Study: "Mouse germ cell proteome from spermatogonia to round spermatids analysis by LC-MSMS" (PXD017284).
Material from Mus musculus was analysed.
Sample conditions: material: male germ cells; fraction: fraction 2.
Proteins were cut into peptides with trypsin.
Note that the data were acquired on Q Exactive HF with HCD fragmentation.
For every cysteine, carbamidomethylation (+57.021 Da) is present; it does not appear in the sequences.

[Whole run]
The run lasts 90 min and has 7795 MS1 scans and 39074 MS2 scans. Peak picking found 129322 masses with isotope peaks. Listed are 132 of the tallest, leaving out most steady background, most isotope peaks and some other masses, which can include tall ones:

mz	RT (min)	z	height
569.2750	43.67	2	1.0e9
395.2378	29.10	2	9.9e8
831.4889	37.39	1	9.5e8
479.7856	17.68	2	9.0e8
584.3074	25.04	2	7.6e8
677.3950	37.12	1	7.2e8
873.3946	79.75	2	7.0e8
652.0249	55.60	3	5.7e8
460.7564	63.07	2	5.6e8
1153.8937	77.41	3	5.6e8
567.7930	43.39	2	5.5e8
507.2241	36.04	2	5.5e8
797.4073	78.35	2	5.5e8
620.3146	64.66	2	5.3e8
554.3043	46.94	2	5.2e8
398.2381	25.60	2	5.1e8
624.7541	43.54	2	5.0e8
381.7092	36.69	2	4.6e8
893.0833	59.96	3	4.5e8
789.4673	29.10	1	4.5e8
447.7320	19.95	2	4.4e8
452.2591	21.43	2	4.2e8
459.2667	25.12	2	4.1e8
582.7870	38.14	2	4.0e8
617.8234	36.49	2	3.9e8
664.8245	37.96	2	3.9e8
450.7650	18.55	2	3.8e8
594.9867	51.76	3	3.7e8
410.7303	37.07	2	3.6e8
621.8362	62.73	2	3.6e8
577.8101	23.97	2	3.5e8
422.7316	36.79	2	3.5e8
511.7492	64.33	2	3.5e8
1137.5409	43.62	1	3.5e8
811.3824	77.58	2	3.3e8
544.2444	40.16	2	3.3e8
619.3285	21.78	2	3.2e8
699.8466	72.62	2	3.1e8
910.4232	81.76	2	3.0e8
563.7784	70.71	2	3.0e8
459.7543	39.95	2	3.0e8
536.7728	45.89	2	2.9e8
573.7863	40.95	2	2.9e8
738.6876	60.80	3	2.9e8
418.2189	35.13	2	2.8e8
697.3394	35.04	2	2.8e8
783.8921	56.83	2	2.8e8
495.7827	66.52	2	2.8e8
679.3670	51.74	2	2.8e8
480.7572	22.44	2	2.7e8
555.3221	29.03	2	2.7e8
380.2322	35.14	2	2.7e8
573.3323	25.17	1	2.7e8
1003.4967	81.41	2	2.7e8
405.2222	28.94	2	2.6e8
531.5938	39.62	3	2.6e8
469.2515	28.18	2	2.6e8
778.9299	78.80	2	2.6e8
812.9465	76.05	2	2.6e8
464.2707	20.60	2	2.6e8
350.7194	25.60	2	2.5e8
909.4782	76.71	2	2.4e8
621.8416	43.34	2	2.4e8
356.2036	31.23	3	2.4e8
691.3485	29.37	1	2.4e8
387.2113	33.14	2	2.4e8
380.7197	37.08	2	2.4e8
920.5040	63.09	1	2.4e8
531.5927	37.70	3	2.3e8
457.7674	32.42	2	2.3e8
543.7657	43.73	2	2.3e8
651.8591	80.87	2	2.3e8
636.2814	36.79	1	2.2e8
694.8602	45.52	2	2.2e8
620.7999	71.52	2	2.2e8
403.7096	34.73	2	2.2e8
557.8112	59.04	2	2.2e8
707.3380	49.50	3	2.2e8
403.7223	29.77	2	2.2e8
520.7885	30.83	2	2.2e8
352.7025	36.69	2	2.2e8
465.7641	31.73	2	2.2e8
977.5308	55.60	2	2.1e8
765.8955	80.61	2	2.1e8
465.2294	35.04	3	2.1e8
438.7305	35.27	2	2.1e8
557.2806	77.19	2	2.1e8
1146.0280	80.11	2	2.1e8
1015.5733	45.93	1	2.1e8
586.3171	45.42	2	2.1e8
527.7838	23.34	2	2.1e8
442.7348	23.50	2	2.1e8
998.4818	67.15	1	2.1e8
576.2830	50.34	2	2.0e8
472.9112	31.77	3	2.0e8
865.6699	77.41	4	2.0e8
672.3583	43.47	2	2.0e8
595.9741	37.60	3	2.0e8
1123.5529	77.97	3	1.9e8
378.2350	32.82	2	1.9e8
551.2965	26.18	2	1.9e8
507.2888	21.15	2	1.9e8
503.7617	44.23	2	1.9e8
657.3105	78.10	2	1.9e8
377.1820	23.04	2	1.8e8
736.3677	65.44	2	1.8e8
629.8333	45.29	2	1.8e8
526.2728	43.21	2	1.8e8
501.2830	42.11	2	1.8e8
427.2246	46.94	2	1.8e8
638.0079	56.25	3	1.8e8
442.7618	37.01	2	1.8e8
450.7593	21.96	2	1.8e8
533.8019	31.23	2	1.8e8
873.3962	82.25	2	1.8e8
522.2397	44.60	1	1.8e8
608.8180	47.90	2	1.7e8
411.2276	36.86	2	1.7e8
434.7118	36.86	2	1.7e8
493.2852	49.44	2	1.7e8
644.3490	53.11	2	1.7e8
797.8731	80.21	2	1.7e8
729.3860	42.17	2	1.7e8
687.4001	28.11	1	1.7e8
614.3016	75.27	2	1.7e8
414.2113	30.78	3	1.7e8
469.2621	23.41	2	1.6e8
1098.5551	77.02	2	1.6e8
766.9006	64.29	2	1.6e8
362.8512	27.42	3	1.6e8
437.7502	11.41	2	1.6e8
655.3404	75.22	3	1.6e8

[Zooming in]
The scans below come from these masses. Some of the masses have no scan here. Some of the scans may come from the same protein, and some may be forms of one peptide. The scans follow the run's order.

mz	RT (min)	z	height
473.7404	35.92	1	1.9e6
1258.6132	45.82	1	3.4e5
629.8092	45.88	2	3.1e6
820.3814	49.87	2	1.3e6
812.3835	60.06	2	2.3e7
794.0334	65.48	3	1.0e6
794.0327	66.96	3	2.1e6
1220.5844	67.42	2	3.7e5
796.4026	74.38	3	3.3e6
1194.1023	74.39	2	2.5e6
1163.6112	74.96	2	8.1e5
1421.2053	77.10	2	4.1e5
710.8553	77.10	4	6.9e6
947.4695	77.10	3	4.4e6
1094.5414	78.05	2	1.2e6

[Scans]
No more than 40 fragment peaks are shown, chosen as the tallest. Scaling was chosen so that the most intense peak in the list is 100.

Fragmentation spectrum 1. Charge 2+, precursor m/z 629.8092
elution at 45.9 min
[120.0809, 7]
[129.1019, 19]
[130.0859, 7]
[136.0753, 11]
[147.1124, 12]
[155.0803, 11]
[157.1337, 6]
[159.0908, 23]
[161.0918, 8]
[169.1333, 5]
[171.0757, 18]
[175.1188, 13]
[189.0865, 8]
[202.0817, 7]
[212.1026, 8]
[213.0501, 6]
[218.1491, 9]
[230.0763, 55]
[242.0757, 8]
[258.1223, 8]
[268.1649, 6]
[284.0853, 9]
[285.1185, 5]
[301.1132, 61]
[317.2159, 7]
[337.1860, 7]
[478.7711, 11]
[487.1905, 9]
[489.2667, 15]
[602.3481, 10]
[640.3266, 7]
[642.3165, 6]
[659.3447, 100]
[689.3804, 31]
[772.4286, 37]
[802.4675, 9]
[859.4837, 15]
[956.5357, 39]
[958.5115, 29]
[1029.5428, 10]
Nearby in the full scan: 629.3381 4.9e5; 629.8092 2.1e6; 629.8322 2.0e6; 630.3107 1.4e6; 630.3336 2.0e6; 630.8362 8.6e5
Potential peptides:
* NDAWLPSQATR: confident, 99%
From: Trafficking protein particle complex subunit 12 (Trappc12, Q8K2L8)
Labelled peaks: 175.1188 is y_1; 659.3447 is y_6; 772.4286 is y_7; 958.5115 is y_8; 1029.5428 is y_9; 230.0763 is b_2; 301.1132 is b_3; 487.1905 is b_4; 642.3165 is y_6-NH3; 213.0501 is b_2-NH3; 284.0853 is b_3-NH3; 202.0817 is a_2; 258.1223 is internal-AW; 159.0908 is imm. W
Likely co-fragmented peptide: STNPGISIGDVAK, 2+, precursor 629.83. Ions: 147.1124 is y_1; 189.0865 is b_2; 218.1491 is y_2; 317.2159 is y_3; 489.2667 is y_5; 602.3481 is y_6; 689.3804 is y_7; 802.4675 is y_8; 859.4837 is y_9; 956.5357 is y_10

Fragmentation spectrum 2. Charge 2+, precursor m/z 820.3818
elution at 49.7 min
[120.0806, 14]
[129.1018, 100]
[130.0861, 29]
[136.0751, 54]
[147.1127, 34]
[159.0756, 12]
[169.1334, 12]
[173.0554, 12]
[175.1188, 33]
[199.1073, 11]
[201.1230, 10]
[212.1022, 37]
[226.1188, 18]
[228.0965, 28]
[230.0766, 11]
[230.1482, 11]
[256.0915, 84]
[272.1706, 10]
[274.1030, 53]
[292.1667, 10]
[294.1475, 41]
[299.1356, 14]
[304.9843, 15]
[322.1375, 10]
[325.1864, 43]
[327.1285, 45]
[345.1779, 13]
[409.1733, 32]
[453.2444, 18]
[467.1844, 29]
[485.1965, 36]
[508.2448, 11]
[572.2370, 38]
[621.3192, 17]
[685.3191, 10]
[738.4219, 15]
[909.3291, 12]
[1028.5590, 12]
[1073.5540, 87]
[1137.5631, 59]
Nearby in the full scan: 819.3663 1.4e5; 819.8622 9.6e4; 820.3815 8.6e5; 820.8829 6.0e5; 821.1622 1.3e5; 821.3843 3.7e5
Potential peptides:
* DGTAGTPNLQLYDM[Oxidation]K: confident, 99%
From: Eukaryotic translation initiation factor 2A (Eif2a, Q8BJW6)
Labelled peaks: 147.1127 is y_1; 294.1475 is y_2; 409.1733 is y_3; 572.2370 is y_4; 685.3191 is y_5; 1137.5631 is y_9; 173.0554 is b_2; 274.1030 is b_3; 129.1018 is y_1-H2O; 130.0861 is y_1-NH3; 230.1482 is y_2-CH4SO; 345.1779 is y_3-CH4SO; 621.3192 is y_5-CH4SO; 1073.5540 is y_9-CH4SO; 256.0915 is b_3-H2O; 327.1285 is b_4-H2O; 485.1965 is b_6-H2O; 159.0756 is internal-GT; 199.1073 is internal-TP; 212.1022 is internal-PN; 325.1864 is internal-PNL; 453.2444 is internal-PNLQ; 136.0751 is imm. Y

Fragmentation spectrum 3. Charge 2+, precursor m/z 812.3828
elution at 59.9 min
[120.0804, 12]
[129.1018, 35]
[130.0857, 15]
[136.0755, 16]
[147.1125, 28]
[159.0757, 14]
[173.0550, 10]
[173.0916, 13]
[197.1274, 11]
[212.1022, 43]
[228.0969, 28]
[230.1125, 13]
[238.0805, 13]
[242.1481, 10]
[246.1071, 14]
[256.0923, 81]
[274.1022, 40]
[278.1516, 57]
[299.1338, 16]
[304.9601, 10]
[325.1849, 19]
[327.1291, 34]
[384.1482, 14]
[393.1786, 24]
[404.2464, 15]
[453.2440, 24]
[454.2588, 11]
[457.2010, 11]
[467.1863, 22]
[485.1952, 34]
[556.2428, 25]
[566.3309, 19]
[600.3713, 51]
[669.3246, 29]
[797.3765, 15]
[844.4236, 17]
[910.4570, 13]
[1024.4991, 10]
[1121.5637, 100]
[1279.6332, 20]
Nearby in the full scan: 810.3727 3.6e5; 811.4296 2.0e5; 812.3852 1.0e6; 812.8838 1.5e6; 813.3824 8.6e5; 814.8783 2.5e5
Against scan 2, the neutral mass is about 16.00 Da lighter. Recurring here: that scan's b_2, b_3 and y_1. Moved by the same mass: scan 2's y_2 to 278.1516, y_3 to 393.1786, y_4 to 556.2428, y_5 to 669.3246, y_9 to 1121.5637.
Potential peptides:
* DGTAGTPNLQLYDMK: confident, 99%
From: Eukaryotic translation initiation factor 2A (Eif2a, Q8BJW6)
Labelled peaks: 147.1125 is y_1; 278.1516 is y_2; 393.1786 is y_3; 556.2428 is y_4; 669.3246 is y_5; 797.3765 is y_6; 910.4570 is y_7; 1024.4991 is y_8; 1121.5637 is y_9; 1279.6332 is y_11; 173.0550 is b_2; 274.1022 is b_3; 129.1018 is y_1-H2O; 130.0857 is y_1-NH3; 256.0923 is b_3-H2O; 327.1291 is b_4-H2O; 384.1482 is b_5-H2O; 485.1952 is b_6-H2O; 246.1071 is a_3; 159.0757 is internal-GT; 173.0916 is internal-TA; 212.1022 is internal-PN; 230.1125 is internal-GTA; 242.1481 is internal-LQ; 325.1849 is internal-PNL; 453.2440 is internal-PNLQ; 566.3309 is internal-PNLQL; 136.0755 is imm. Y

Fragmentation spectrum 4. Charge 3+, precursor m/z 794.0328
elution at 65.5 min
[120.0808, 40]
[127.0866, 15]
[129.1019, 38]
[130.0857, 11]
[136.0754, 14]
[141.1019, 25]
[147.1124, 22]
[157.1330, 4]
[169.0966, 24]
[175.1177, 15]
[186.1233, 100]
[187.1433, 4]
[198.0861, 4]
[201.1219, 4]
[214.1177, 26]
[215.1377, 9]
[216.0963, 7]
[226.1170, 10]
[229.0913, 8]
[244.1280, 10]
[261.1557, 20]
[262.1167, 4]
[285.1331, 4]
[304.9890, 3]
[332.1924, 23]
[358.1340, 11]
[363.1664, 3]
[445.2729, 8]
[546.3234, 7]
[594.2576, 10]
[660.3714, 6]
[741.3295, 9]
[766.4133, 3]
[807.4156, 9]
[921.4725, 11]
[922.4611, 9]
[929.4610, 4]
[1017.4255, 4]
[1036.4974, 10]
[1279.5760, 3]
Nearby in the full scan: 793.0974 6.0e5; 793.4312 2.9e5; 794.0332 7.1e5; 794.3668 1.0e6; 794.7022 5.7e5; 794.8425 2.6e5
Potential peptides:
* NVNNEVHFFENN[Deamidated]NFNTIANK: possible, 50%
* NVNNEVHFFENNN[Deamidated]FNTIANK: possible, 40%
The site of the modification is ambiguous.
From: Eukaryotic translation initiation factor 2A (Eif2a, Q8BJW6)
Labelled peaks, taking the likeliest candidate: 147.1124 is y_1; 261.1557 is y_2; 332.1924 is y_3; 445.2729 is y_4; 546.3234 is y_5; 660.3714 is y_6; 921.4725 is y_8; 1036.4974 is y_9; 1279.5760 is y_11; 214.1177 is b_2; 129.1019 is y_1-H2O; 130.0857 is y_1-NH3; 244.1280 is y_2-NH3; 186.1233 is a_2; 187.1433 is internal-TI-CO; 198.0861 is internal-NT-H2O; 215.1377 is internal-TI; 216.0963 is internal-NT; 229.0913 is internal-NN; 262.1167 is internal-NF; 285.1331 is internal-HF; 358.1340 is internal-NNE; 363.1664 is internal-FNT; 120.0808 is imm. F

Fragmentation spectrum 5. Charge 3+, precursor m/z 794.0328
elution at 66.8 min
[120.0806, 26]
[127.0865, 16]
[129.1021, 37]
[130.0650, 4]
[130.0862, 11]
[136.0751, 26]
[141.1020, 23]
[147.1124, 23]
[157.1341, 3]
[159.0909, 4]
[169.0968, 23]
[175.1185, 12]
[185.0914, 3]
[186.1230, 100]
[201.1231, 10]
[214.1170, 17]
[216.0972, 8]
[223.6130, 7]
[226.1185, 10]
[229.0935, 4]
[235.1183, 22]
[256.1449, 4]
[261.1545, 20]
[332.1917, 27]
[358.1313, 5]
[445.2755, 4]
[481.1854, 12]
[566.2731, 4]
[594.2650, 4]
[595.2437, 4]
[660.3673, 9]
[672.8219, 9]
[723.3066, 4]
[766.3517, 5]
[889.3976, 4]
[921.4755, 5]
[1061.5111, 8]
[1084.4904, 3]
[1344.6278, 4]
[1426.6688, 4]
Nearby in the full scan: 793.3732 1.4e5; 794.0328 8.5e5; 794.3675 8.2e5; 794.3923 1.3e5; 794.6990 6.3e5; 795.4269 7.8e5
Potential peptides:
* NVNNEVHFFENN[Deamidated]NFNTIANK: possible, 45%
* NVNNEVHFFEN[Deamidated]NNFNTIANK: unlikely, 25%
* NVN[Deamidated]NEVHFFENNNFNTIANK: unlikely, 5%
* NVNN[Deamidated]EVHFFENNNFNTIANK: unlikely, 5%
The site of the modification is ambiguous.
From: Eukaryotic translation initiation factor 2A (Eif2a, Q8BJW6)
Labelled peaks, taking the likeliest candidate: 147.1124 is y_1; 261.1545 is y_2; 332.1917 is y_3; 445.2755 is y_4; 660.3673 is y_6; 921.4755 is y_8; 214.1170 is b_2; 129.1021 is y_1-H2O; 130.0862 is y_1-NH3; 1084.4904 is b_9-NH3; 186.1230 is a_2; 216.0972 is internal-NT; 229.0935 is internal-NN; 120.0806 is imm. F

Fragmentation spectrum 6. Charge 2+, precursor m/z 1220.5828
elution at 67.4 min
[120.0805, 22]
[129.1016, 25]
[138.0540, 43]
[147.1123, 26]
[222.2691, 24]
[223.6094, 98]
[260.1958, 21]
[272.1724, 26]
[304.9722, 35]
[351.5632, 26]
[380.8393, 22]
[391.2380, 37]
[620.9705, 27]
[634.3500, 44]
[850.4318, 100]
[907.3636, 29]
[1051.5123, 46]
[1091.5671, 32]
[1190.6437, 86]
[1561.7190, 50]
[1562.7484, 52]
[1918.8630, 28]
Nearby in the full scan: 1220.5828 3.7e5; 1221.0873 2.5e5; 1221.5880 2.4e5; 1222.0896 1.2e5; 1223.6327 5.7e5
Potential peptides:
* GFSSGDLNEQSQVQLSEGSVMLK: probable, 90%
From: Centrosomal protein 192 (Cep192, E9Q4Y4)
Labelled peaks: 147.1123 is y_1; 260.1958 is y_2; 391.2380 is y_3; 634.3500 is y_6; 850.4318 is y_8; 1091.5671 is y_10; 1190.6437 is y_11; 907.3636 is b_9; 129.1016 is y_1-H2O; 120.0805 is imm. F

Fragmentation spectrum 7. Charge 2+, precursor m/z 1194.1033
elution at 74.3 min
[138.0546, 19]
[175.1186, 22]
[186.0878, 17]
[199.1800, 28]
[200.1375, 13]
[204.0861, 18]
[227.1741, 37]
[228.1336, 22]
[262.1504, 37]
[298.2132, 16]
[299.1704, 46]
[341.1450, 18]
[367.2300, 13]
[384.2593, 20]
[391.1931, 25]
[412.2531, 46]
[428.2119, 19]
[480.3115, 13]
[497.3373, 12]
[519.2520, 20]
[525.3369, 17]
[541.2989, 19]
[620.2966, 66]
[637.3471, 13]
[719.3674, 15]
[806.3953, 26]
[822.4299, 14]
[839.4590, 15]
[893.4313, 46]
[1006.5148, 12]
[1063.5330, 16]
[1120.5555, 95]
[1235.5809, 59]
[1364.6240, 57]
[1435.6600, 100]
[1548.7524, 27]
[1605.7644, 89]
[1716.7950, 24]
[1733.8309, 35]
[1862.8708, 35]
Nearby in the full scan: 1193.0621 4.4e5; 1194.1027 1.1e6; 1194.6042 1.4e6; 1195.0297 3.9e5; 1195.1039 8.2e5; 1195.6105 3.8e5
Potential peptides:
* ILANLEQGLAEDGGLSSVTQESR: confident, 99%
From: Trafficking protein particle complex subunit 12 (Trappc12, Q8K2L8)
Labelled peaks: 175.1186 is y_1; 262.1504 is y_2; 391.1931 is y_3; 519.2520 is y_4; 620.2966 is y_5; 719.3674 is y_6; 806.3953 is y_7; 893.4313 is y_8; 1006.5148 is y_9; 1063.5330 is y_10; 1120.5555 is y_11; 1235.5809 is y_12; 1364.6240 is y_13; 1435.6600 is y_14; 1548.7524 is y_15; 1605.7644 is y_16; 1733.8309 is y_17; 1862.8708 is y_18; 227.1741 is b_2; 298.2132 is b_3; 412.2531 is b_4; 525.3369 is b_5; 839.4590 is b_8; 1716.7950 is y_17-NH3; 637.3471 is b_6-NH3; 822.4299 is b_8-NH3; 199.1800 is a_2; 384.2593 is a_4; 186.0878 is internal-AN; 200.1375 is internal-NL-CO; 228.1336 is internal-NL; 299.1704 is internal-LAN; 428.2119 is internal-ANLE

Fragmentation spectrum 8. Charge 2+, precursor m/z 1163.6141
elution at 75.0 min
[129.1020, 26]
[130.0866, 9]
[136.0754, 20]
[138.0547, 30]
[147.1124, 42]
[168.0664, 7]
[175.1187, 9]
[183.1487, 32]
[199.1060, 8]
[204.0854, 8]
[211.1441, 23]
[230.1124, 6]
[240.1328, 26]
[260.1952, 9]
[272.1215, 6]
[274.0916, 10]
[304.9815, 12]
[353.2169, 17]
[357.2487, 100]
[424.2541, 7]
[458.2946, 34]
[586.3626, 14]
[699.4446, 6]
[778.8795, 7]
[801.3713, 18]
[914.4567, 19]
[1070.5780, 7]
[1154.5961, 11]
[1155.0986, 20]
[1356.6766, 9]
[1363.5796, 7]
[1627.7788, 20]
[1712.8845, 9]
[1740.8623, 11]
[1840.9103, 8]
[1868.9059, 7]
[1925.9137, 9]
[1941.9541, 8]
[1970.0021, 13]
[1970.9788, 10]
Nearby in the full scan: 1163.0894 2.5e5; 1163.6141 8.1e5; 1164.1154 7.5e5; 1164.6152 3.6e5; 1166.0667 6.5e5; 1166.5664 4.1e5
Potential peptides:
* ADRDITEINNLTAEAIQTPLK: confident, 99%
From: Borealin (Cdca8, Q8BHX3)
Labelled peaks: 147.1124 is y_1; 260.1952 is y_2; 357.2487 is y_3; 458.2946 is y_4; 586.3626 is y_5; 699.4446 is y_6; 1070.5780 is y_19²⁺; 801.3713 is b_7; 914.4567 is b_8; 1356.6766 is b_12; 778.8795 is b_14²⁺; 1627.7788 is b_15; 1740.8623 is b_16; 1868.9059 is b_17; 1970.0021 is b_18; 129.1020 is y_1-H2O; 130.0866 is y_1-NH3; 1712.8845 is a_16; 1154.5961 is prec-H2O²⁺; 1155.0986 is prec-NH3²⁺; 183.1487 is internal-PL-CO; 199.1060 is internal-TP; 211.1441 is internal-PL; 230.1124 is internal-QT; 272.1215 is internal-AEA

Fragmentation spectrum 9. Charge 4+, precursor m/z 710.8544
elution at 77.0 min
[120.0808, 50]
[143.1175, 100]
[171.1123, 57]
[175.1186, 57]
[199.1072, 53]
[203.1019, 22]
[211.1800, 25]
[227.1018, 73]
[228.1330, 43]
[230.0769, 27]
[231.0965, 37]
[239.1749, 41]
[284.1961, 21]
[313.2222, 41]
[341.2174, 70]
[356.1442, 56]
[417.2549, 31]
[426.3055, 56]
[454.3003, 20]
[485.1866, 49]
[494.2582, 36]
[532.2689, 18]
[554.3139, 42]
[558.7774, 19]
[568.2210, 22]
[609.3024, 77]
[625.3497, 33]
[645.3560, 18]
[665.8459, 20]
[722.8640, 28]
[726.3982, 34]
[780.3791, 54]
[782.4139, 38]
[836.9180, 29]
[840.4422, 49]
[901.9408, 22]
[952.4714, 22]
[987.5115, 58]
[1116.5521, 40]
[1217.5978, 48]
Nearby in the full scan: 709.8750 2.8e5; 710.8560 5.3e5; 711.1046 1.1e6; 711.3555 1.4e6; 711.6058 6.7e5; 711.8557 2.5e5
Potential peptides:
* GLLGLPEEETELDNLTEFNTAHNKR: confident, 99%
From: Nuclear inhibitor of protein phosphatase 1 (Ppp1r8, Q8R3G1)
Labelled peaks: 175.1186 is y_1; 417.2549 is y_3; 554.3139 is y_4; 625.3497 is y_5; 726.3982 is y_6; 840.4422 is y_7; 987.5115 is y_8; 494.2582 is y_8²⁺; 1116.5521 is y_9; 558.7774 is y_9²⁺; 1217.5978 is y_10; 609.3024 is y_10²⁺; 665.8459 is y_11²⁺; 722.8640 is y_12²⁺; 780.3791 is y_13²⁺; 836.9180 is y_14²⁺; 171.1123 is b_2; 284.1961 is b_3; 341.2174 is b_4; 454.3003 is b_5; 143.1175 is a_2; 313.2222 is a_4; 426.3055 is a_5; 199.1072 is internal-PE-CO; 203.1019 is internal-ET-CO; 227.1018 is internal-PE; 228.1330 is internal-NL; 230.0769 is internal-DN; 231.0965 is internal-ET; 356.1442 is internal-PEE; 485.1866 is internal-PEEE; 120.0808 is imm. F

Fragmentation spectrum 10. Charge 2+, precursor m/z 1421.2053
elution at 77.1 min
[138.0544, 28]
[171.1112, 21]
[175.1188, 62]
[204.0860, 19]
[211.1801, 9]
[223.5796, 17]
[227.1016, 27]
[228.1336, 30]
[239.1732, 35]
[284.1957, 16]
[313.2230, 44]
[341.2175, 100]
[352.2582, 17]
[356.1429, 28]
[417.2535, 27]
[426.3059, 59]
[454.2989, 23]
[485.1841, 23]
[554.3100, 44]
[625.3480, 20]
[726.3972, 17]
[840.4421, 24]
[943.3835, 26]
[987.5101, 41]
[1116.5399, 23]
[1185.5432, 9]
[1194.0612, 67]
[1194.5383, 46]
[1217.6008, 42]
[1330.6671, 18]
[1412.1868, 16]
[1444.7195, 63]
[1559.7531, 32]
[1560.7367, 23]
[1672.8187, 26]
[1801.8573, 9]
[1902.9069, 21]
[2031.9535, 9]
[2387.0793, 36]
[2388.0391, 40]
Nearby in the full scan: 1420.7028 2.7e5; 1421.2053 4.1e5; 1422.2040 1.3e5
Potential peptides:
* GLLGLPEEETELDNLTEFNTAHNKR as its M+1 isotope: confident, 99%
From: Nuclear inhibitor of protein phosphatase 1 (Ppp1r8, Q8R3G1)
Labelled peaks: 175.1188 is y_1; 417.2535 is y_3; 554.3100 is y_4; 625.3480 is y_5; 726.3972 is y_6; 840.4421 is y_7; 987.5101 is y_8; 1116.5399 is y_9; 1217.6008 is y_10; 1330.6671 is y_11; 1444.7195 is y_12; 1559.7531 is y_13; 1672.8187 is y_14; 1801.8573 is y_15; 1902.9069 is y_16; 2031.9535 is y_17; 2387.0793 is y_20; 1194.0612 is y_20²⁺; 171.1112 is b_2; 284.1957 is b_3; 341.2175 is b_4; 454.2989 is b_5; 1185.5432 is y_20-NH3²⁺; 313.2230 is a_4; 426.3059 is a_5; 1412.1868 is prec-NH3²⁺; 227.1016 is internal-PE; 228.1336 is internal-NL; 356.1429 is internal-PEE; 485.1841 is internal-PEEE

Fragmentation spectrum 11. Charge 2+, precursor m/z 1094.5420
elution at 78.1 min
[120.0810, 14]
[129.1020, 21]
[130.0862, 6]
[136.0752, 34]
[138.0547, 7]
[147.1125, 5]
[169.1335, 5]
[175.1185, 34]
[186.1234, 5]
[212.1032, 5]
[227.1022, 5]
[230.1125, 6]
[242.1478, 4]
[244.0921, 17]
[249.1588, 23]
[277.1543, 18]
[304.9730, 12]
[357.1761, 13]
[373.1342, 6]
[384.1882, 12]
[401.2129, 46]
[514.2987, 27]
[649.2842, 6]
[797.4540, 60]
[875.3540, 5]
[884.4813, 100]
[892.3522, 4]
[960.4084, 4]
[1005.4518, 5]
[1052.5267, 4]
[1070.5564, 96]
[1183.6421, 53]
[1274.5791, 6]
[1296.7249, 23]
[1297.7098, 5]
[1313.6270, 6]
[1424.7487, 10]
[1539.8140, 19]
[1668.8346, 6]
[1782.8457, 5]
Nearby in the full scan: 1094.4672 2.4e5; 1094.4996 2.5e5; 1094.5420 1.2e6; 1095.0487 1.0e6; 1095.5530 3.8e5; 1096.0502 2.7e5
Potential peptides:
* IYENEDQLLWSPSVLPER: confident, 99%
From: Mesoderm induction early response protein 2 (Mier2, Q3U3N0)
Labelled peaks: 175.1185 is y_1; 401.2129 is y_3; 514.2987 is y_4; 797.4540 is y_7; 884.4813 is y_8; 1070.5564 is y_9; 1183.6421 is y_10; 1296.7249 is y_11; 1539.8140 is y_13; 1668.8346 is y_14; 277.1543 is b_2; 649.2842 is b_5; 1005.4518 is b_8; 384.1882 is y_3-NH3; 249.1588 is a_2; 227.1022 is internal-PE; 242.1478 is internal-QL; 244.0921 is internal-EN; 357.1761 is internal-DQL; 373.1342 is internal-ENE; 136.0752 is imm. Y

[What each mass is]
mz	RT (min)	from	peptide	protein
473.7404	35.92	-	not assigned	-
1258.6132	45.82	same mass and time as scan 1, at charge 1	NDAWLPSQATR	Trappc12
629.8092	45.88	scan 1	NDAWLPSQATR	Trappc12
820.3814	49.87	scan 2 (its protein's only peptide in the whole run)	DGTAGTPNLQLYDM[Oxidation]K	Eif2a (rests on one peptide)
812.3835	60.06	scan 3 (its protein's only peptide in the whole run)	DGTAGTPNLQLYDMK	Eif2a (rests on one peptide)
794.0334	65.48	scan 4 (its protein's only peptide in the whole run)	NVNNEVHFFENN[Deamidated]NFNTIANK (site uncertain)	Eif2a (rests on one peptide)
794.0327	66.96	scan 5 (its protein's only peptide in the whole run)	NVNNEVHFFENN[Deamidated]NFNTIANK (site uncertain)	Eif2a (rests on one peptide)
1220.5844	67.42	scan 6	GFSSGDLNEQSQVQLSEGSVMLK	Cep192
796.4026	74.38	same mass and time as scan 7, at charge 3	ILANLEQGLAEDGGLSSVTQESR	Trappc12
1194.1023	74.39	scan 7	ILANLEQGLAEDGGLSSVTQESR	Trappc12
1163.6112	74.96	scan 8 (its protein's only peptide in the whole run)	ADRDITEINNLTAEAIQTPLK	Cdca8 (rests on one peptide)
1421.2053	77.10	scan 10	GLLGLPEEETELDNLTEFNTAHNKR as its M+1 isotope	Ppp1r8
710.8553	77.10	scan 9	GLLGLPEEETELDNLTEFNTAHNKR	Ppp1r8
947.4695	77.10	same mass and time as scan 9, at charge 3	GLLGLPEEETELDNLTEFNTAHNKR	Ppp1r8
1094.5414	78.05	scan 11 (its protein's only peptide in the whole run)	IYENEDQLLWSPSVLPER	Mier2 (rests on one peptide)

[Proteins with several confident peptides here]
- Scans 1 and 7: 2 peptides of Trafficking protein particle complex subunit 12 (Trappc12, Q8K2L8). These scans cover residues 369-379 and 573-595 of its 797 residues.
- Scans 2, 3, 4 and 5: 2 peptides of Eukaryotic translation initiation factor 2A (Eif2a, Q8BJW6). These scans cover residues 101-115 and 145-164 of its 581 residues.